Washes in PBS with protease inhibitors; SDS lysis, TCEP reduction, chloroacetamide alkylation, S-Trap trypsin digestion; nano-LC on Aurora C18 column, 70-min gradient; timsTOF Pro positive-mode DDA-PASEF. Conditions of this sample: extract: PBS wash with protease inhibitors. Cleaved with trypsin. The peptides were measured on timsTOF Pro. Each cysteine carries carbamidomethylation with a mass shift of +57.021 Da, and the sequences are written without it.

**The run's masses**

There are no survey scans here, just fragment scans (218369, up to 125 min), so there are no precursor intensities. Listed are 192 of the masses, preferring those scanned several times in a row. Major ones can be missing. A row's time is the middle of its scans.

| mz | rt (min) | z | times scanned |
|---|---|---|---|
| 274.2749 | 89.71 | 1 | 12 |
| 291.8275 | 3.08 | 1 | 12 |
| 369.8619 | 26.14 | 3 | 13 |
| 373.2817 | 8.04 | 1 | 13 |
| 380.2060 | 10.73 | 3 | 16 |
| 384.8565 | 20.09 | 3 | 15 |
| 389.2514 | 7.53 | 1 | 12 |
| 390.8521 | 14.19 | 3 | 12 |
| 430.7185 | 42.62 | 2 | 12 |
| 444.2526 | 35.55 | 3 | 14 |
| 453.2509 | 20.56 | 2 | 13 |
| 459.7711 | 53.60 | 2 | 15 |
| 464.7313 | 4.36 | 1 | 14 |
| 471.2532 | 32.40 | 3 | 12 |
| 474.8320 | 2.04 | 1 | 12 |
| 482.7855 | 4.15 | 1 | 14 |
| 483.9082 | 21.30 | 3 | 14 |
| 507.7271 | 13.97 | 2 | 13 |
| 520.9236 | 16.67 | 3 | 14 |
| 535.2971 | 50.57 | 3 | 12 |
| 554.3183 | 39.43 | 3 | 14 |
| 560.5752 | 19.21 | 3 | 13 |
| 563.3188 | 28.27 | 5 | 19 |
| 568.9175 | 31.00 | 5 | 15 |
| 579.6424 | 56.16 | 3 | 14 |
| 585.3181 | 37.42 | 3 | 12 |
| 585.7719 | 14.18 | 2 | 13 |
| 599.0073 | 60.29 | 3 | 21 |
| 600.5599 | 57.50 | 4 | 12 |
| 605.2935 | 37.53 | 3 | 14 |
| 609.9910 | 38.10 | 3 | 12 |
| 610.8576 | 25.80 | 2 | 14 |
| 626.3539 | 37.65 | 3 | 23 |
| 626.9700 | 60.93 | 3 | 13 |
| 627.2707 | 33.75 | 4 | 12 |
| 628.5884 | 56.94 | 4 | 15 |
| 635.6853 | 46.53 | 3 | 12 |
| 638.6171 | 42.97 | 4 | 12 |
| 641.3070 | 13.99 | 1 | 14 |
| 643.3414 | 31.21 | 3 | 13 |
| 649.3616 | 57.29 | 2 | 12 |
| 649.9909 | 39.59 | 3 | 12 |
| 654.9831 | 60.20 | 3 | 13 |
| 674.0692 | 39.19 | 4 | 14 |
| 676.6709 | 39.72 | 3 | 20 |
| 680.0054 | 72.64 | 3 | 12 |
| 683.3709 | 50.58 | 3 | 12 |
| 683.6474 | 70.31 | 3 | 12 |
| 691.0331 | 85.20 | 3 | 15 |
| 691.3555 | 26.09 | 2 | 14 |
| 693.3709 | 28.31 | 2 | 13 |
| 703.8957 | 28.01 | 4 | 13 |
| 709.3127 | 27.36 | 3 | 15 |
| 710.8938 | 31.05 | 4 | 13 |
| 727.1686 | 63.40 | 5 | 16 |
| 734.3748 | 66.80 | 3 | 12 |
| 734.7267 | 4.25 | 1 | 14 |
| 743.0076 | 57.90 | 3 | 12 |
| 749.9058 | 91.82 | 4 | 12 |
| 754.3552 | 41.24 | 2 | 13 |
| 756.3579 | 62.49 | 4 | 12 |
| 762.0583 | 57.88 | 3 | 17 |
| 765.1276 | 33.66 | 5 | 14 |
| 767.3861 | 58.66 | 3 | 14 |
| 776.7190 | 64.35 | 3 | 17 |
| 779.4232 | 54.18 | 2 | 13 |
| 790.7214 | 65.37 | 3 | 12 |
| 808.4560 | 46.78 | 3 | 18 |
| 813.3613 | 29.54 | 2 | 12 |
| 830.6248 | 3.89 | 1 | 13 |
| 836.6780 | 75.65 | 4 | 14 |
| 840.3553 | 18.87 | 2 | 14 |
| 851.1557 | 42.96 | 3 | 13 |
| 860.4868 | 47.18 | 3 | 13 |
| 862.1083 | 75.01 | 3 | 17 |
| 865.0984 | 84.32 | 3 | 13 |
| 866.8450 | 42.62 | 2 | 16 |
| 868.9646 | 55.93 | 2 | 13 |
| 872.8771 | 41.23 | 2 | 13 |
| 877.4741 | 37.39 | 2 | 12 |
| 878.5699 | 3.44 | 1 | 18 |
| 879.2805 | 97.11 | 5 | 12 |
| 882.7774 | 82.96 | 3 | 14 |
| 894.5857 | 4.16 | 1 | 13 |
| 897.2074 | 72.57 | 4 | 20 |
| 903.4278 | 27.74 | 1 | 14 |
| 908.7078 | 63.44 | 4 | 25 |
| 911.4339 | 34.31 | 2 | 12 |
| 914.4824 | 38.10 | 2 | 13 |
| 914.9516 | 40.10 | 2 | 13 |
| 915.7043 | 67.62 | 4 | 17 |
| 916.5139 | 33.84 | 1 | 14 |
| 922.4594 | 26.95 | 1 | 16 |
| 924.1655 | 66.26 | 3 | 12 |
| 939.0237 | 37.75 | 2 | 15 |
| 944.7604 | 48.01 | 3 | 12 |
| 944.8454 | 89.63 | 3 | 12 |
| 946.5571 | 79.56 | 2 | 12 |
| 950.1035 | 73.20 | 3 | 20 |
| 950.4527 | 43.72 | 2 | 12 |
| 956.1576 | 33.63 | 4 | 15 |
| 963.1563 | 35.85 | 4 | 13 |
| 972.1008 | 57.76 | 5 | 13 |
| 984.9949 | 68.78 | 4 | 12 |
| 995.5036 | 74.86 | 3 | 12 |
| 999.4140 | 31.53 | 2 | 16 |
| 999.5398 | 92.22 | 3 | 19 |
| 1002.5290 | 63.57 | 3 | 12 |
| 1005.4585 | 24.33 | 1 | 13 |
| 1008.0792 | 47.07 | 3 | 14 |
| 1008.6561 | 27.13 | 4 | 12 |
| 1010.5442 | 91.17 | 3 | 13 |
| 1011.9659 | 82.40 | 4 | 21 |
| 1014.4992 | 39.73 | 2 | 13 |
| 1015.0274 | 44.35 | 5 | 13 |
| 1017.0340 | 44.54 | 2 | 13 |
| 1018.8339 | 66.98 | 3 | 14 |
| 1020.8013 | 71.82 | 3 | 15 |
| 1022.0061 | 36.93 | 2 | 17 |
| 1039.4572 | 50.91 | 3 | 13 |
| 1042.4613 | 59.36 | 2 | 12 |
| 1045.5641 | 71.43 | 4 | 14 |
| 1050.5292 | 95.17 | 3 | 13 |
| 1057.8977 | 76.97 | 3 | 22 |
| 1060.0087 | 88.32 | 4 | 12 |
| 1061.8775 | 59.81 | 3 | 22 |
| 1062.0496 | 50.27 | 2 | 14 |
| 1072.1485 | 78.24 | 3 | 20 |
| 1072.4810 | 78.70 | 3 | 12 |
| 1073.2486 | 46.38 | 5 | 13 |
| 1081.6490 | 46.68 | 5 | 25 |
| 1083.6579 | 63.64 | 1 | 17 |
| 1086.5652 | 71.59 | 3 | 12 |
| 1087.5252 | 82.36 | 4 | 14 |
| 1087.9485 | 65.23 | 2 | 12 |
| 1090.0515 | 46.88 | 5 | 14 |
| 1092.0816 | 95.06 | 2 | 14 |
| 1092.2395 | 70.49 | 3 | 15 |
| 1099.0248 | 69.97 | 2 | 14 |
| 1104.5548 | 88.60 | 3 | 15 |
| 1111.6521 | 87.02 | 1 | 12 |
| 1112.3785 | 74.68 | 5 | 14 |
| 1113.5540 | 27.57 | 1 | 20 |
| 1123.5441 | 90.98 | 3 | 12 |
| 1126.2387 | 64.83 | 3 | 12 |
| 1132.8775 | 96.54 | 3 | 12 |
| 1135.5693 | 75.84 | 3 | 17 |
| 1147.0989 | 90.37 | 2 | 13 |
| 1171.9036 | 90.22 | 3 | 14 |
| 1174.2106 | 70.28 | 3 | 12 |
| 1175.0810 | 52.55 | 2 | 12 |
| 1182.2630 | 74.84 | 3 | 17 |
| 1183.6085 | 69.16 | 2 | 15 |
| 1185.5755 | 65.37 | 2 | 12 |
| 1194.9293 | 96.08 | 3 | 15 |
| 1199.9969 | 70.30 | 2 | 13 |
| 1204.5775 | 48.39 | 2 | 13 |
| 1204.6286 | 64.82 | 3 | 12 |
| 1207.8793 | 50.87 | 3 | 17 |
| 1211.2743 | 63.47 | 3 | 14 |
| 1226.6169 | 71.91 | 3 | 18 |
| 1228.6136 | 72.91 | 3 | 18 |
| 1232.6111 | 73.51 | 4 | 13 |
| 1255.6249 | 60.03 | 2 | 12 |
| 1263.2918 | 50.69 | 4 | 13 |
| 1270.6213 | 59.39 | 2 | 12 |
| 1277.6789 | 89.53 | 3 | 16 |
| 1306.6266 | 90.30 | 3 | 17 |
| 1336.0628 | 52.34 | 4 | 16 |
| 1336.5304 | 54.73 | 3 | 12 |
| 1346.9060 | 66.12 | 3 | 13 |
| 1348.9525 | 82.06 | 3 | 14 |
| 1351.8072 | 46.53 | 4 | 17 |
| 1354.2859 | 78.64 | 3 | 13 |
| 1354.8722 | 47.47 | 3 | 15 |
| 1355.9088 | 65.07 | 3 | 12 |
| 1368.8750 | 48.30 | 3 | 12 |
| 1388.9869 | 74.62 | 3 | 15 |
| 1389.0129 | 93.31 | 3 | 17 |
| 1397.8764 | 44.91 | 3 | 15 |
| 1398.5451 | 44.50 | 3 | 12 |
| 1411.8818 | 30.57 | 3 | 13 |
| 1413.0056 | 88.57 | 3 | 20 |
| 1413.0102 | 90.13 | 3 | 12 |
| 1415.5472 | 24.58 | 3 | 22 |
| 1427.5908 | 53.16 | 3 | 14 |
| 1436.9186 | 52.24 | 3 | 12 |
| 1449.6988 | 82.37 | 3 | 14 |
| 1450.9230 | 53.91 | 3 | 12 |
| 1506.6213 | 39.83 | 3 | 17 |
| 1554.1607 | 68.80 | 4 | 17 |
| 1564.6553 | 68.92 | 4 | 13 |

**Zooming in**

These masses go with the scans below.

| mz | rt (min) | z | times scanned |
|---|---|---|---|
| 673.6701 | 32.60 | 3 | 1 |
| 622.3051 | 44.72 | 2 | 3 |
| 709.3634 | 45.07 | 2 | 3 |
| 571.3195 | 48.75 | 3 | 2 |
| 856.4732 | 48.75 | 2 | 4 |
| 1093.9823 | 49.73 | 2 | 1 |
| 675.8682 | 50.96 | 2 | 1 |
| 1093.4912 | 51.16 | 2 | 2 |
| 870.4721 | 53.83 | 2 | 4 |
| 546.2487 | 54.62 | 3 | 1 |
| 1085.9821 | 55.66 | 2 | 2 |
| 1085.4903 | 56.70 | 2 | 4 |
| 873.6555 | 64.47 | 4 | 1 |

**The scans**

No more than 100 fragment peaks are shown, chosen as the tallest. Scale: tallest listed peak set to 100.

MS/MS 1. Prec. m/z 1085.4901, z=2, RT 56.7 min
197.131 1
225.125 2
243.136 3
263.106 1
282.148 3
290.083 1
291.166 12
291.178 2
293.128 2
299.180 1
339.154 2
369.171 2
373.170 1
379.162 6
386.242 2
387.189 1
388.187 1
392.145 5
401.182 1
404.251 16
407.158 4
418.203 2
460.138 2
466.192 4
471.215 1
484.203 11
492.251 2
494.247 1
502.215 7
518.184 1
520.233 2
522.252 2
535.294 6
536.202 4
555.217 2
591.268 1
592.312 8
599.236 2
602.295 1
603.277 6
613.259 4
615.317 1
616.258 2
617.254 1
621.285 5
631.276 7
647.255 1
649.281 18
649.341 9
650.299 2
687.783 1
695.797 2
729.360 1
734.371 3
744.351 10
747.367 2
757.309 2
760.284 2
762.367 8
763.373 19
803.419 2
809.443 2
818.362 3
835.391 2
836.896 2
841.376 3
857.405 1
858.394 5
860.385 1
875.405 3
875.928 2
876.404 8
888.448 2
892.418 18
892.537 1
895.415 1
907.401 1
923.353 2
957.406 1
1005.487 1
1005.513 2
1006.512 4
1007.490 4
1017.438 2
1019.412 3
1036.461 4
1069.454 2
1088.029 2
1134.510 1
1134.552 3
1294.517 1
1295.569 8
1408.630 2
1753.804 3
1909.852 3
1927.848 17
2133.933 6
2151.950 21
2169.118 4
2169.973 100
Ions assigned: 291.166 -> y3 +GSK, 404.251 -> y4 +L, 535.294 -> y5 +M, 592.312 -> y6 +G, 649.341 -> y7 +G, 763.373 -> y8 +N, 892.418 -> y9 +E, 1005.513 -> y10 +I, 1134.552 -> y11 +E, 1408.630 -> y13 +NC, 1927.848 -> y18, 243.136 -> b2 +EI, 387.189 -> b4 +GS, 502.215 -> b5 +D, 649.281 -> b6 +F, 762.367 -> b7 +L, 876.404 -> b8 +N, 1036.461 -> b9 +C, 386.242 -> y4-H2O, 875.405 -> y9-NH3, 494.247 -> y10-H2O++, 695.797 -> y13-H2O++, 1909.852 -> y18-H2O, 225.125 -> b2-H2O, 282.148 -> b3-H2O, 369.171 -> b4-H2O, 484.203 -> b5-H2O, 631.276 -> b6-H2O, 744.351 -> b7-H2O, 858.394 -> b8-H2O, 1019.412 -> b9-NH3, 621.285 -> a6, 734.371 -> a7, 2169.973 -> parent, 290.083 -> CE internal, 373.170 -> IGSD internal, 407.158 -> GSDF internal
Assignment: EIGSDFLNCEIENGGMLGSK, 0.99

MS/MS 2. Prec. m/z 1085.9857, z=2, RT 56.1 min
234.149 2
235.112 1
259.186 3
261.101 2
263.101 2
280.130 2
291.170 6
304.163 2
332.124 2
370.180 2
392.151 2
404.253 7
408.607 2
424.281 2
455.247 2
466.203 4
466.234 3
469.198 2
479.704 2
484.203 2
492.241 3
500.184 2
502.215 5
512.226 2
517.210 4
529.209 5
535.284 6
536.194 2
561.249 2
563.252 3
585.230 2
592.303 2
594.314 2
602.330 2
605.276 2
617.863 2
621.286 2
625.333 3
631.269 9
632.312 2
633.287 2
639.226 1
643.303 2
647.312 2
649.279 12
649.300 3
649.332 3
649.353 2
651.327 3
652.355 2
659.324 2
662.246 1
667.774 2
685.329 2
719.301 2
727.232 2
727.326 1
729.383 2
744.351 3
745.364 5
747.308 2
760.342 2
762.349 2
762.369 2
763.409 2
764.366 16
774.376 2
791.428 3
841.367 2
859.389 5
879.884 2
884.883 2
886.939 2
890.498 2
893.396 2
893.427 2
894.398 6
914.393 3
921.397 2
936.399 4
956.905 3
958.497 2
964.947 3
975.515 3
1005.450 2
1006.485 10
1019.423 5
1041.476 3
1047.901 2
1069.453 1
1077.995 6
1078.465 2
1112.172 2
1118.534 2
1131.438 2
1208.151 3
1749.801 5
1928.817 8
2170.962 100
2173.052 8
Compared with scan 1, this peptide measures about 0.99 Da heavier. Recurring here: that scan's b5, b6, b7, y3, y4, y5, y6 and y7. Moved by the same mass: that scan's y8 to 764.366, y9 to 893.396, y10 to 1006.485, y18 to 1928.817.
Ions assigned: 234.149 -> y2 +SK, 291.170 -> y3 +G, 404.253 -> y4 +L, 535.284 -> y5 +M, 592.303 -> y6 +G, 649.332 -> y7 +G, 764.366 -> y8 +N(+0.98), 893.396 -> y9 +E, 1006.485 -> y10 +I, 936.399 -> y17++, 1928.817 -> y18 +G, 502.215 -> b5, 649.279 -> b6 +F, 762.369 -> b7 +L, 632.312 -> y7-NH3, 484.203 -> b5-H2O, 631.269 -> b6-H2O, 744.351 -> b7-H2O, 859.389 -> b8-NH3, 1019.423 -> b9-NH3, 621.286 -> a6, 2170.962 -> parent, 517.210 -> LNCE internal
Assignment: EIGSDFLNCEIEN(+0.98)GGMLGSK, 0.99

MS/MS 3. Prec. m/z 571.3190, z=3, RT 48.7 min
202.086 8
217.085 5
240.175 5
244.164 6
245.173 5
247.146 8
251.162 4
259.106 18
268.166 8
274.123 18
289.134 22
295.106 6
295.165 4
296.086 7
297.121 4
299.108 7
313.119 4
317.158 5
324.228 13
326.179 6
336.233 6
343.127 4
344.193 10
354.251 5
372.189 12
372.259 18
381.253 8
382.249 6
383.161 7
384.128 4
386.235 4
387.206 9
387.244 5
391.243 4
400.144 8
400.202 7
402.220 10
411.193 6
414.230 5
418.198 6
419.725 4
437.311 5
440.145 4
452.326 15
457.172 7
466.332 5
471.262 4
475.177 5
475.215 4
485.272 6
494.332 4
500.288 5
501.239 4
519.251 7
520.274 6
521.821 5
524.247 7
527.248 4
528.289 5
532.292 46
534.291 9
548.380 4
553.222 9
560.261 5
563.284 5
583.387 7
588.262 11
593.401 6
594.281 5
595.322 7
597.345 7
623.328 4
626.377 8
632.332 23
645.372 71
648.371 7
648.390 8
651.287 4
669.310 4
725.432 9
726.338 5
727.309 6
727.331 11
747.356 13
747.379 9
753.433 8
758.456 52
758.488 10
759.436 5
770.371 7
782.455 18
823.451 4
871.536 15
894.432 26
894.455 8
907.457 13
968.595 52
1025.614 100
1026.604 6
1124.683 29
Ions assigned: 244.164 -> y2 +PK, 372.259 -> y3 +K, 532.292 -> y4 +C, 645.372 -> y5 +I, 758.456 -> y6 +L, 871.536 -> y7 +L, 968.595 -> y8 +P, 1025.614 -> y9 +G, 1124.683 -> y10 +V, 217.085 -> b2 +DT, 475.177 -> b5 +NSG, 588.262 -> b6 +L, 354.251 -> y3-H2O, 400.144 -> b4-H2O, 457.172 -> b5-H2O, 669.310 -> b7-H2O, 726.338 -> b8-H2O, 727.331 -> b8-NH3, 268.166 -> GPL internal, 274.123 -> IC internal, 289.134 -> CK internal, 324.228 -> PLL internal, 372.189 -> NSGL internal, 387.206 -> LIC internal, 437.311 -> PLLI internal, 500.288 -> LLIC internal, 597.345 -> PLLIC internal, 725.432 -> PLLICK internal
Assignment: DTNSGLVGPLLICKPK, 0.99

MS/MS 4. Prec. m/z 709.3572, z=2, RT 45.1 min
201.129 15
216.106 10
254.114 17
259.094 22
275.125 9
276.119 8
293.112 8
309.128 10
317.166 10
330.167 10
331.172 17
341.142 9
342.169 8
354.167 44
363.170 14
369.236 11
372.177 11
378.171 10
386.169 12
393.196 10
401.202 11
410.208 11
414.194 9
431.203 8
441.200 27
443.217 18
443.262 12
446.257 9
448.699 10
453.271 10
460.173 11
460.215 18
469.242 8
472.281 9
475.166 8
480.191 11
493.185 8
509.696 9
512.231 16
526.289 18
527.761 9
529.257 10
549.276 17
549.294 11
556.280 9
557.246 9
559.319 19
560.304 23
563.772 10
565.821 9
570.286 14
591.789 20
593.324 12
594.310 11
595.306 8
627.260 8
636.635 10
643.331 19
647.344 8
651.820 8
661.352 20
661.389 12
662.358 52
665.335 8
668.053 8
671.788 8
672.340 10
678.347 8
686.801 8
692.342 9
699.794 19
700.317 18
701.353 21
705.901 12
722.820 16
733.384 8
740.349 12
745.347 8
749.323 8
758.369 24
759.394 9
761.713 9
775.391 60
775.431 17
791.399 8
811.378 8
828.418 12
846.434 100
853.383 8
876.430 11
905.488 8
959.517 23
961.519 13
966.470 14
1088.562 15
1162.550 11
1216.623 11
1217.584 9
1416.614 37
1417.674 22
Ions assigned: 560.304 -> y5, 661.352 -> y6 +T, 775.391 -> y7 +N, 846.434 -> y8 +A, 959.517 -> y9 +L, 1088.562 -> y10 +E, 330.167 -> b3 +SIE, 643.331 -> b6 +ELA, 758.369 -> y7-NH3, 828.418 -> y8-H2O, 441.200 -> b4-H2O, 740.349 -> b7-NH3, 354.167 -> IEE-H2O internal, 372.177 -> IEE internal, 443.217 -> EELA internal
Assignment: SIEELANTLNS(+27.99)AK, 0.85

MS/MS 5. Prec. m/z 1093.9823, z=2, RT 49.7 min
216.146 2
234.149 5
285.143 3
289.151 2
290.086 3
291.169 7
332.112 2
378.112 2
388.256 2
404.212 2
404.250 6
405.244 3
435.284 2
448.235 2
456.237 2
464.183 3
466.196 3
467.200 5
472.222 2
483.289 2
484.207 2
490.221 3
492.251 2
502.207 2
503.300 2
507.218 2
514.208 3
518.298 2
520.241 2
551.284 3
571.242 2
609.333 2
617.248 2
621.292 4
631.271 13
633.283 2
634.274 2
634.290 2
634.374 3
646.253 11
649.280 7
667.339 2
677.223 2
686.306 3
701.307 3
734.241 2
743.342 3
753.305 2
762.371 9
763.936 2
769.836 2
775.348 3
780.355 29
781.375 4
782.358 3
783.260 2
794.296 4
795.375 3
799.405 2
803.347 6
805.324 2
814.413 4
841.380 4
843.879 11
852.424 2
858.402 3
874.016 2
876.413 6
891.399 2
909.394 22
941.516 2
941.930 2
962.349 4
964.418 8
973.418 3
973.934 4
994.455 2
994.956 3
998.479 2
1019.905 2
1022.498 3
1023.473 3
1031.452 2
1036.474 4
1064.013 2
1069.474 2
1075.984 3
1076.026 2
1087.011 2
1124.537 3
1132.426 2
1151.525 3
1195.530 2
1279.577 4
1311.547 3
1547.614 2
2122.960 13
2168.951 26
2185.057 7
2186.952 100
Compared with scan 2, this peptide measures about 15.99 Da heavier. Recurring here: scan 2's b5, b6, b7, y2, y3 and y4. Shifted by that mass: scan 2's y5 to 551.284, y8 to 780.355, y9 to 909.394, y10 to 1022.498.
Ions assigned: 234.149 -> y2 +SK, 291.169 -> y3 +G, 404.250 -> y4 +L, 551.284 -> y5 +M(+15.99), 780.355 -> y8 +N(+0.98)GG, 909.394 -> y9 +E, 1022.498 -> y10 +I, 1151.525 -> y11 +E, 1311.547 -> y12 +C, 769.836 -> y14++ +LN, 502.207 -> b5, 649.280 -> b6 +F, 762.371 -> b7 +L, 876.413 -> b8 +N, 891.399 -> y9-H2O, 964.418 -> y18-NH3++, 484.207 -> b5-H2O, 631.271 -> b6-H2O, 858.402 -> b8-H2O, 2186.952 -> parent
Assignment: EIGSDFLNCEIEN(+0.98)GGM(+15.99)LGSK, 0.95

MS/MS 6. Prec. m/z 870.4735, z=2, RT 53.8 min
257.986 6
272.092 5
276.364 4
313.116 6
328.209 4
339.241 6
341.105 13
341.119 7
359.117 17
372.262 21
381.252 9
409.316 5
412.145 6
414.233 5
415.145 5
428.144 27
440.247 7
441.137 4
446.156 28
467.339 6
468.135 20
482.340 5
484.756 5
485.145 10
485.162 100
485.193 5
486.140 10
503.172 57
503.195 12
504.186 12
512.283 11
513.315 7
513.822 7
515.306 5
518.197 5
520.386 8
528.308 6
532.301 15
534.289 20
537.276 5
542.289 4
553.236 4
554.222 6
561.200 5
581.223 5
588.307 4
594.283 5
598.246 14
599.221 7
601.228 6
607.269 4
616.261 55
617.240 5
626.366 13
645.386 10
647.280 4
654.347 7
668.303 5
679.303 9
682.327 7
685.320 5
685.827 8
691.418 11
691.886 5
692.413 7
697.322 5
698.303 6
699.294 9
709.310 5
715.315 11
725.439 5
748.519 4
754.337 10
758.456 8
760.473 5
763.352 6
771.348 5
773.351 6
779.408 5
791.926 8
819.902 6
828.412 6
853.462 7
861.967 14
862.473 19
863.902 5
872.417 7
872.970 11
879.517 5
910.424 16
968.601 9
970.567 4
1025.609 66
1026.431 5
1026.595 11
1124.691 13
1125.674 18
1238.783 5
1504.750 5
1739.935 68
Relative to scan 3, this peptide measures about 28.00 Da heavier. The peaks in common include scan 3's y3, y4, y5, y6, y8, y9 and y10. Shifted by that mass: scan 3's b5 to 503.172, b6 to 616.261.
Ions assigned: 372.262 -> y3 +KPK, 532.301 -> y4 +C, 645.386 -> y5 +I, 758.456 -> y6 +L, 968.601 -> y8 +PL, 1025.609 -> y9 +G, 513.315 -> y9++, 1124.691 -> y10 +V, 691.418 -> y13++ +SGL, 359.117 -> b3 +(+27.99)-DTN, 446.156 -> b4 +S, 503.172 -> b5 +G, 616.261 -> b6 +L, 715.315 -> b7 +V, 341.105 -> b3-H2O, 428.144 -> b4-H2O, 485.162 -> b5-H2O, 486.140 -> b5-NH3, 598.246 -> b6-H2O, 599.221 -> b6-NH3, 697.322 -> b7-H2O, 698.303 -> b7-NH3, 754.337 -> b8-H2O, 861.967 -> parent-NH3++, 1739.935 -> parent, 381.252 -> GPLL internal, 515.306 -> LICK internal, 725.439 -> PLLICK internal, 862.473 -> parent-NH3++ isotope
Assignment: (+27.99)-DTNSGLVGPLLICKPK, 0.85

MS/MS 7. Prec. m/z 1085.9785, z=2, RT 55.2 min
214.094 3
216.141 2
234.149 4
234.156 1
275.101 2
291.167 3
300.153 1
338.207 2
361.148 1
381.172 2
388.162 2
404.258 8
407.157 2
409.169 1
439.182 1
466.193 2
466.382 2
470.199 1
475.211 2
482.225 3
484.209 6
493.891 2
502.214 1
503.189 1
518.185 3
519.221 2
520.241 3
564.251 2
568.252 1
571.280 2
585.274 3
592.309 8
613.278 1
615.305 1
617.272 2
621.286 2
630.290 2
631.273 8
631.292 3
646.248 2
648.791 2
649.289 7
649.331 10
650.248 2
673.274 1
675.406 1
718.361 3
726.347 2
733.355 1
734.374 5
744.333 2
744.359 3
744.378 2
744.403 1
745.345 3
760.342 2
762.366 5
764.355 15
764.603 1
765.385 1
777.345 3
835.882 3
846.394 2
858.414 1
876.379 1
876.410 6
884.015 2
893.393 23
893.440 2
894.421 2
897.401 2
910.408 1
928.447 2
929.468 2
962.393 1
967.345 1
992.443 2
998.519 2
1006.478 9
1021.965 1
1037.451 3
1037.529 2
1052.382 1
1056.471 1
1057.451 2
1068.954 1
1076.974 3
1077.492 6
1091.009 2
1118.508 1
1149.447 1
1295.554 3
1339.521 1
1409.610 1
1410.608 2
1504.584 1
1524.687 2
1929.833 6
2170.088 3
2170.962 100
Same precursor as scan 2. The peaks in common include that scan's y2, y3, y4, y6, y7, y8, y9 and y10.
Ions assigned: 234.149 -> y2 +SK, 291.167 -> y3 +G, 404.258 -> y4 +L, 592.309 -> y6 +GM, 649.331 -> y7 +G, 764.355 -> y8 +N(+0.98), 893.393 -> y9 +E, 1006.478 -> y10 +I, 1295.554 -> y12 +CE, 1409.610 -> y13 +N, 300.153 -> b3 +EIG, 502.214 -> b5 +SD, 649.289 -> b6 +F, 762.366 -> b7 +L, 876.410 -> b8 +N, 876.379 -> y9-NH3, 1118.508 -> y11-NH3, 484.209 -> b5-H2O, 631.273 -> b6-H2O, 744.359 -> b7-H2O, 858.414 -> b8-H2O, 621.286 -> a6, 734.374 -> a7, 1076.974 -> parent-H2O++, 1077.492 -> parent-NH3++, 2170.962 -> parent, 388.162 -> LNC internal, 407.157 -> GSDF internal, 1410.608 -> y13 isotope
Assignment: EIGSDFLNCEIEN(+0.98)GGMLGSK, 0.99

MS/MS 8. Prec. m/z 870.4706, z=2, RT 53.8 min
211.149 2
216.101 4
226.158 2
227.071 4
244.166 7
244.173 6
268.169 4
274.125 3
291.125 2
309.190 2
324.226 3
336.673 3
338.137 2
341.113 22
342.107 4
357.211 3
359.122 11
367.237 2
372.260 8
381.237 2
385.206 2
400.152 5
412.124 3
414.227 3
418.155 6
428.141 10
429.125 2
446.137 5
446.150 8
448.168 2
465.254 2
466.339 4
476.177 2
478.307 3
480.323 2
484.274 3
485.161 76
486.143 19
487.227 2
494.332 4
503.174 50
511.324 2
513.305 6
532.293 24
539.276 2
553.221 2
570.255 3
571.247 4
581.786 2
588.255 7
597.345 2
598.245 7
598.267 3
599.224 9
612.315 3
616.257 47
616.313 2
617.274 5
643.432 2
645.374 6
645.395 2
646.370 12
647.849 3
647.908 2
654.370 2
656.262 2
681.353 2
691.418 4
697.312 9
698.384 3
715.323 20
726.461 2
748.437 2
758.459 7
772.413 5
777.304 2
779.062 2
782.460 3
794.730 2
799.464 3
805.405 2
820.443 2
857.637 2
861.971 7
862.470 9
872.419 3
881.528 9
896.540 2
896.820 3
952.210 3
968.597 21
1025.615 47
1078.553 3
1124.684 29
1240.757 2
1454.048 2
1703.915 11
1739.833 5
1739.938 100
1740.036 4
The same precursor as scan 6 and at about the same time. Shared peaks include scan 6's y4, y5, y6, y8, y9, y9++, y10 and y13++.
Ions assigned: 244.166 -> y2 +PK, 372.260 -> y3 +K, 532.293 -> y4 +C, 645.374 -> y5 +I, 758.459 -> y6 +L, 968.597 -> y8 +PL, 1025.615 -> y9 +G, 513.305 -> y9++, 1124.684 -> y10 +V, 647.908 -> y12++ +GL, 691.418 -> y13++ +S, 748.437 -> y14++ +N, 359.122 -> b3 +(+27.99)-DTN, 446.150 -> b4 +S, 503.174 -> b5 +G, 616.257 -> b6 +L, 715.323 -> b7 +V, 341.113 -> b3-H2O, 428.141 -> b4-H2O, 429.125 -> b4-NH3, 485.161 -> b5-H2O, 486.143 -> b5-NH3, 598.245 -> b6-H2O, 599.224 -> b6-NH3, 697.312 -> b7-H2O, 1078.553 -> b11-NH3, 418.155 -> a4, 861.971 -> parent-NH3++, 1739.938 -> parent, 324.226 -> PLL internal, 357.211 -> SGLV internal, 597.345 -> PLLIC internal, 862.470 -> parent-NH3++ isotope
Assignment: (+27.99)-DTNSGLVGPLLICKPK, 0.85

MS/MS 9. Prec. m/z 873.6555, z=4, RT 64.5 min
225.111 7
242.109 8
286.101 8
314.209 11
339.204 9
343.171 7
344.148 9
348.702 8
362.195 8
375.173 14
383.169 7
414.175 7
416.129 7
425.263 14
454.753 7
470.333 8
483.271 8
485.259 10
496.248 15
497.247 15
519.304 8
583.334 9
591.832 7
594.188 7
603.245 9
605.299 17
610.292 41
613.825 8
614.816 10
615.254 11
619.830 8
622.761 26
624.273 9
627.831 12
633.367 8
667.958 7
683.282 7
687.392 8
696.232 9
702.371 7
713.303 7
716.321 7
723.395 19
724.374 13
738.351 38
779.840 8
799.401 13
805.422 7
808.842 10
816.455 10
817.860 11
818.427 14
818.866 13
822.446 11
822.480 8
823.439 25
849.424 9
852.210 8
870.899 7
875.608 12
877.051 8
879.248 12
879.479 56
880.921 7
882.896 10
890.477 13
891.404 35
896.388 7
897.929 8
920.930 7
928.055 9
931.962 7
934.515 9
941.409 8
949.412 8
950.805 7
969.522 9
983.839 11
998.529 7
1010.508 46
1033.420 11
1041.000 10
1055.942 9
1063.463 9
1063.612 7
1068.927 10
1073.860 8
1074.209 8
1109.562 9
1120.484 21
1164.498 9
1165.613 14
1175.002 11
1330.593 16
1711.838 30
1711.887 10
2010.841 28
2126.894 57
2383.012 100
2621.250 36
Ions assigned: 425.263 -> y3 +LHR, 583.334 -> y5 +SA, 799.401 -> y7 +TD, 969.522 -> y9 +IG, 485.259 -> y9++, 817.860 -> y15++, 891.404 -> y16++ +F, 2010.841 -> y18 +ND, 1063.463 -> y19++ +D, 2383.012 -> y22 +GSI, 383.169 -> b4, 496.248 -> b5 +L, 610.292 -> b6 +N, 362.195 -> b7++ +I, 822.446 -> b8 +V, 879.479 -> b9 +G, 1010.508 -> b10 +M, 1109.562 -> b11 +V, 882.896 -> y16-NH3++, 805.422 -> b8-NH3, 497.247 -> b10-NH3++, 920.930 -> b18-NH3++
Assignment: ASSHLNIVGMVGSIDNDFCGTDMTIGTDSALHR, 0.99

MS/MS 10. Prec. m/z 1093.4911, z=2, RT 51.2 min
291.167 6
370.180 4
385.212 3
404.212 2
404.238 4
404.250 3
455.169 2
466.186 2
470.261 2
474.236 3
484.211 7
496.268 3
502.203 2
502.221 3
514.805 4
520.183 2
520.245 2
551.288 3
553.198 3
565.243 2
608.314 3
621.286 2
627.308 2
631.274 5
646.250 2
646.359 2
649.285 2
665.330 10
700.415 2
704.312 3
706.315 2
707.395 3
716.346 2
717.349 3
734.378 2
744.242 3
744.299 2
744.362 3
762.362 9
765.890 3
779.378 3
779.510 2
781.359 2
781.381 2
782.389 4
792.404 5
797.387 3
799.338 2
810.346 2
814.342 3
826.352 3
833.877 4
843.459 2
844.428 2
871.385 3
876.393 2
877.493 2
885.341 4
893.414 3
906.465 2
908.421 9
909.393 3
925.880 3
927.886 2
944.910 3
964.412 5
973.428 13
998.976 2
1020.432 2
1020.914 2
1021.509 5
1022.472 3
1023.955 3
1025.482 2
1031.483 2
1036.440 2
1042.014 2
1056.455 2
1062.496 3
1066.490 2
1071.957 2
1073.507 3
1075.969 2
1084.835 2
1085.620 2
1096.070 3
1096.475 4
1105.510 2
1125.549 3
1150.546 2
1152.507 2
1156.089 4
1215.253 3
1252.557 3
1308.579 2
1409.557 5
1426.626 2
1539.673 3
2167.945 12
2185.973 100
Compared with scan 5, the neutral mass is about 0.98 Da lighter. The peaks in common include that scan's b6, b7, b8, y3, y4 and y5. Moved by the same mass: that scan's y8 to 779.378, y9 to 908.421, y10 to 1021.509, y11 to 1150.546.
Ions assigned: 291.167 -> y3 +GSK, 404.250 -> y4 +L, 551.288 -> y5 +M(+15.99), 608.314 -> y6 +G, 665.330 -> y7 +G, 779.378 -> y8 +N, 908.421 -> y9 +E, 1021.509 -> y10 +I, 1150.546 -> y11 +E, 502.221 -> b5, 649.285 -> b6 +F, 762.362 -> b7 +L, 876.393 -> b8 +N, 1036.440 -> b9 +C, 833.877 -> y15-H2O++, 484.211 -> b5-H2O, 631.274 -> b6-H2O, 744.362 -> b7-H2O, 621.286 -> a6, 734.378 -> a7, 2185.973 -> parent
Assignment: EIGSDFLNCEIENGGM(+15.99)LGSK, 0.99

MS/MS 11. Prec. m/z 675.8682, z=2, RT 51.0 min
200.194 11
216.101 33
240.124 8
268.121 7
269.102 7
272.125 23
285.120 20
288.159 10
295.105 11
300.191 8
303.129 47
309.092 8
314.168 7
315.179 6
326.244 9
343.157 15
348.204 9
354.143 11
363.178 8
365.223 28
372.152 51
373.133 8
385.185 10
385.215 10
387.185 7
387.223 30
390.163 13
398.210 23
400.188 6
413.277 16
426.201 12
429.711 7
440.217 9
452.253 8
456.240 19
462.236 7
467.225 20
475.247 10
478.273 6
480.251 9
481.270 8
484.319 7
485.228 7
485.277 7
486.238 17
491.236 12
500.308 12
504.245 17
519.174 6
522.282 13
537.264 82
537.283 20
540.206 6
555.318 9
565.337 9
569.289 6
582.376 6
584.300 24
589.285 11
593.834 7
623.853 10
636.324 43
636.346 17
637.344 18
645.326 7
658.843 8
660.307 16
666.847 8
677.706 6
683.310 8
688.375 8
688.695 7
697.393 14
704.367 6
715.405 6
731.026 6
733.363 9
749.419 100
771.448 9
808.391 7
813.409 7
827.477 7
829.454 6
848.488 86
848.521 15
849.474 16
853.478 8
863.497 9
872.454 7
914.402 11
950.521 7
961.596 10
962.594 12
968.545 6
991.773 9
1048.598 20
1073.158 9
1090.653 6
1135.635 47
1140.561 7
Ions assigned: 365.223 -> y3 +AFK, 480.251 -> y4 +D, 537.264 -> y5 +G, 636.346 -> y6 +V, 749.419 -> y7 +L, 848.488 -> y8 +V, 1048.598 -> y10 +SL, 1135.635 -> y11 +S, 216.101 -> b2 +SQ, 303.129 -> b3 +S, 390.163 -> b4 +S, 715.405 -> b7 +LVL, 462.236 -> y4-H2O, 285.120 -> b3-H2O, 372.152 -> b4-H2O, 373.133 -> b4-NH3, 485.228 -> b5-H2O, 584.300 -> b6-H2O, 697.393 -> b7-H2O, 853.478 -> b9-H2O, 272.125 -> VGD internal, 300.191 -> SLV internal, 326.244 -> LVL internal, 387.223 -> SSLV internal, 413.277 -> SLVL internal
Assignment: SQSSLVLVGDAFK, 0.99

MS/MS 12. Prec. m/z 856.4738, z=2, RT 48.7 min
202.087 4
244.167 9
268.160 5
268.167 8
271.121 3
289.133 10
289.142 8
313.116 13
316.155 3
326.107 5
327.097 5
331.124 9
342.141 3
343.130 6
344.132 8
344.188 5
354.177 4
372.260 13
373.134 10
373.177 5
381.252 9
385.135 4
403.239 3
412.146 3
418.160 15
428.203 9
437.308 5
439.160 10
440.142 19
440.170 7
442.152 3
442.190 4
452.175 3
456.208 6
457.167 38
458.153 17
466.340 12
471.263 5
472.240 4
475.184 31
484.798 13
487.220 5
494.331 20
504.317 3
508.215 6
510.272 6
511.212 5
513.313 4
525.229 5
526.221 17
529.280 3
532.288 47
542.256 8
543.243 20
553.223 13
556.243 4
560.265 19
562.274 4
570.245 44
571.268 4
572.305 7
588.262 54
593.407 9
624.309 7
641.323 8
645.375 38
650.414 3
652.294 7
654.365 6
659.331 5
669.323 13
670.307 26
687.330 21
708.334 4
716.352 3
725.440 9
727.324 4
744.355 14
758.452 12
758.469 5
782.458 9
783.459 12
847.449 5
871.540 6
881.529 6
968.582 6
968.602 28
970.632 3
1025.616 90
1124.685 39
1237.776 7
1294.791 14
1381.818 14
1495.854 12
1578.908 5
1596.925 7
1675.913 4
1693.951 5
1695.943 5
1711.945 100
Same neutral mass as scan 3, at another charge and at about the same time. The peaks in common include that scan's y3, y4, y5, y6, y7, y8, y9 and y10.
Ions assigned: 244.167 -> y2 +PK, 372.260 -> y3 +K, 532.288 -> y4 +C, 645.375 -> y5 +I, 758.452 -> y6 +L, 871.540 -> y7 +L, 968.602 -> y8 +P, 484.798 -> y8++, 1025.616 -> y9 +G, 513.313 -> y9++, 1124.685 -> y10 +V, 1237.776 -> y11 +L, 1294.791 -> y12 +G, 1381.818 -> y13 +S, 1495.854 -> y14 +N, 1596.925 -> y15 +T, 331.124 -> b3 +DTN, 418.160 -> b4 +S, 475.184 -> b5 +G, 588.262 -> b6 +L, 687.330 -> b7 +V, 744.355 -> b8 +G, 1578.908 -> y15-H2O, 313.116 -> b3-H2O, 457.167 -> b5-H2O, 458.153 -> b5-NH3, 570.245 -> b6-H2O, 669.323 -> b7-H2O, 670.307 -> b7-NH3, 727.324 -> b8-NH3, 560.265 -> a6, 659.331 -> a7, 716.352 -> a8, 1711.945 -> parent, 268.167 -> GPL internal, 289.133 -> CK internal, 381.252 -> GPLL internal, 725.440 -> PLLICK internal
Assignment: DTNSGLVGPLLICKPK, 0.99

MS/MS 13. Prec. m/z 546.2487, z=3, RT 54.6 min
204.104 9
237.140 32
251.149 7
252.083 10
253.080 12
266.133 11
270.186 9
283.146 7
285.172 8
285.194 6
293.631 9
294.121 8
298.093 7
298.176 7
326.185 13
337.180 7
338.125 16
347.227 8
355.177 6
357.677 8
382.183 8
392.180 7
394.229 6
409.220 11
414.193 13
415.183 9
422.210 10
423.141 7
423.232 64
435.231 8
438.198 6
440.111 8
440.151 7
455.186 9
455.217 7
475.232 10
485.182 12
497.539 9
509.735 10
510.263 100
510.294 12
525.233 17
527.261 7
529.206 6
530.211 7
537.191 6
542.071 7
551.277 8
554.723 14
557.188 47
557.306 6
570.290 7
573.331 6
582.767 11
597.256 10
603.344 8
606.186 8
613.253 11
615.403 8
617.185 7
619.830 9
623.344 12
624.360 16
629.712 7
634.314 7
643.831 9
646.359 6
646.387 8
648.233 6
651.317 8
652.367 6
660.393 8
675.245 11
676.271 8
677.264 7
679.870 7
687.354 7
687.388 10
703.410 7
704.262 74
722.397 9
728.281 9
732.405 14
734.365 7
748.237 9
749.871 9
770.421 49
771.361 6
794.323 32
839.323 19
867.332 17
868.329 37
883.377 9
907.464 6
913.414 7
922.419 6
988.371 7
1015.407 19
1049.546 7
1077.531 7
Ions assigned: 326.185 -> y3 +LGH, 423.232 -> y4 +P, 510.263 -> y5 +S, 623.344 -> y6 +I, 770.421 -> y7 +F, 557.188 -> b4, 704.262 -> b5 +F, 867.332 -> b6 +Y, 839.323 -> a6, 298.176 -> ISP internal
Assignment: VHCCFYFISPLGH, 0.99

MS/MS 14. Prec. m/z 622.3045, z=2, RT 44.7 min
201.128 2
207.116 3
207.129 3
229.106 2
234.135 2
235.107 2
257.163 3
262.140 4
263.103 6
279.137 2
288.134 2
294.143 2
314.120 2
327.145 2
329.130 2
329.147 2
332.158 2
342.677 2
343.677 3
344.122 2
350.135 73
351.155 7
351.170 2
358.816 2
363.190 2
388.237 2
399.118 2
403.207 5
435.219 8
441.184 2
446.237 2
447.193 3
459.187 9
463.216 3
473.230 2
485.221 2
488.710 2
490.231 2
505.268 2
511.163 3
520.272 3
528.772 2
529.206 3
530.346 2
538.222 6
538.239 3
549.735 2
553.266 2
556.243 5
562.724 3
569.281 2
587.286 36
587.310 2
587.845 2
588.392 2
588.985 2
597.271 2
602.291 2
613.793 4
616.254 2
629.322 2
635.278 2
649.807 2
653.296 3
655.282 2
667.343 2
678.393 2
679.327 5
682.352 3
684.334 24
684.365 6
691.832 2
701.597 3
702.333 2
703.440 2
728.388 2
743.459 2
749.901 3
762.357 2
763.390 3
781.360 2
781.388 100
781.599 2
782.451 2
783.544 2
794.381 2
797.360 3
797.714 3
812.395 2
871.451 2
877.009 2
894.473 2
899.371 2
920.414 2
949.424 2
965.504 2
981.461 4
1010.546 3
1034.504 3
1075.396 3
Ions assigned: 262.140 -> y2 +DK, 490.231 -> y4 +PM, 587.286 -> y5 +P, 294.143 -> y5++, 684.334 -> y6 +P, 342.677 -> y6++, 781.388 -> y7 +P, 894.473 -> y8 +I, 235.107 -> b2 +SF, 350.135 -> b3 +D, 463.216 -> b4 +I, 569.281 -> y5-H2O, 763.390 -> y7-H2O, 207.116 -> a2, 613.793 -> parent-NH3++, 263.103 -> FD internal
Assignment: SFDIPPPPMDK, 0.99

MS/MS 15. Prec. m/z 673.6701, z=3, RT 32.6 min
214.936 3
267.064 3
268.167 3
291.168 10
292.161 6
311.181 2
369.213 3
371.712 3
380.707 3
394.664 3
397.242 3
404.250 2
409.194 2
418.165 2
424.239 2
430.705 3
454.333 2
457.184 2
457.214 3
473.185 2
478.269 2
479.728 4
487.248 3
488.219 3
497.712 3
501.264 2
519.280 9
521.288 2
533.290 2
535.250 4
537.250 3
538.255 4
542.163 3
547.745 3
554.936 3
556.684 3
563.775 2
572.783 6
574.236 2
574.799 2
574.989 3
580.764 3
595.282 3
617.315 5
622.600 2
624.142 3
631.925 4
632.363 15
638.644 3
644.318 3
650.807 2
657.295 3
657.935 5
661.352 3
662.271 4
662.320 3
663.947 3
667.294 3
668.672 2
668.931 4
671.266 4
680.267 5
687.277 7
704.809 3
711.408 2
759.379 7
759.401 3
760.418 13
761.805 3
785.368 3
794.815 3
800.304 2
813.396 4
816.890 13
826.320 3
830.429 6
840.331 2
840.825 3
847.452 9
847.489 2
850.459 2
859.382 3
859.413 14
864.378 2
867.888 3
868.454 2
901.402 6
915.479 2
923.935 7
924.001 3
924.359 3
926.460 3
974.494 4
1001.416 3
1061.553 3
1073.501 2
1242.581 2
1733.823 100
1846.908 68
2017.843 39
Ions assigned: none
Assignment: no reliable match

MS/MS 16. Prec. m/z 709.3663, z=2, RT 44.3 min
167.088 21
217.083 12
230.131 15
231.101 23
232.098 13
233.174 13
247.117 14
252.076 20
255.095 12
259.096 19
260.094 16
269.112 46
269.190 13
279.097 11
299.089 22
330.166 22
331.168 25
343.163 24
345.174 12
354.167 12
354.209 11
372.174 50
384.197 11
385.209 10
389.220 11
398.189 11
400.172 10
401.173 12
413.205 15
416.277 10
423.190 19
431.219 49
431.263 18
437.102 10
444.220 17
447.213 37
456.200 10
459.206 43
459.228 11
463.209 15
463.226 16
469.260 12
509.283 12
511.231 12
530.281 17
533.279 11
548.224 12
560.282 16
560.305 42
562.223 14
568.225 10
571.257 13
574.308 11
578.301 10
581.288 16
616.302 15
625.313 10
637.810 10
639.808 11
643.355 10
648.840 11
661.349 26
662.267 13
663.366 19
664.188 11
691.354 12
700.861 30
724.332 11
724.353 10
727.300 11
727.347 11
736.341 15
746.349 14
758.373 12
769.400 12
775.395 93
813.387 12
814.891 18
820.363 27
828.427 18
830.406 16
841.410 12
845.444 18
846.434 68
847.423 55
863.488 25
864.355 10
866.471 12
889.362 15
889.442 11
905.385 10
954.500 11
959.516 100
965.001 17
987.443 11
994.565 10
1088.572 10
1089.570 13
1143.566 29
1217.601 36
The same precursor as scan 4. The peaks in common include scan 4's b3, y5, y6, y7, y8, y9 and y10.
Ions assigned: 560.305 -> y5, 661.349 -> y6 +T, 775.395 -> y7 +N, 846.434 -> y8 +A, 959.516 -> y9 +L, 1088.572 -> y10 +E, 1217.601 -> y11 +E, 330.166 -> b3 +SIE, 459.206 -> b4 +E, 758.373 -> y7-NH3, 828.427 -> y8-H2O, 625.313 -> b6-H2O, 343.163 -> LNS(+27.99) internal, 354.167 -> IEE-H2O internal, 372.174 -> IEE internal, 1089.570 -> y10 isotope
Assignment: SIEELANTLNS(+27.99)AK, 0.85

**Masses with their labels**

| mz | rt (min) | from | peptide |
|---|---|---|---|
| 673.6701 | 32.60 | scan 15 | unlabelled |
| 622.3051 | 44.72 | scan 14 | SFDIPPPPMDK |
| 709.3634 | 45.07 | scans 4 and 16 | SIEELANTLNS(+27.99)AK |
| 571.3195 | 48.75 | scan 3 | DTNSGLVGPLLICKPK |
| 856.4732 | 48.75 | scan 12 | DTNSGLVGPLLICKPK |
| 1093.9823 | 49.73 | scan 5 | EIGSDFLNCEIEN(+0.98)GGM(+15.99)LGSK |
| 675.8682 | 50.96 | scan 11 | SQSSLVLVGDAFK |
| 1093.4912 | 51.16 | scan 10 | EIGSDFLNCEIENGGM(+15.99)LGSK |
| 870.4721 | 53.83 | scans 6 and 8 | (+27.99)-DTNSGLVGPLLICKPK |
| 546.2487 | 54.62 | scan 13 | VHCCFYFISPLGH |
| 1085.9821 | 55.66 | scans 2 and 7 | EIGSDFLNCEIEN(+0.98)GGMLGSK |
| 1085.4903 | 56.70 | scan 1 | EIGSDFLNCEIENGGMLGSK |
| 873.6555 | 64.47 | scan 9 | ASSHLNIVGMVGSIDNDFCGTDMTIGTDSALHR |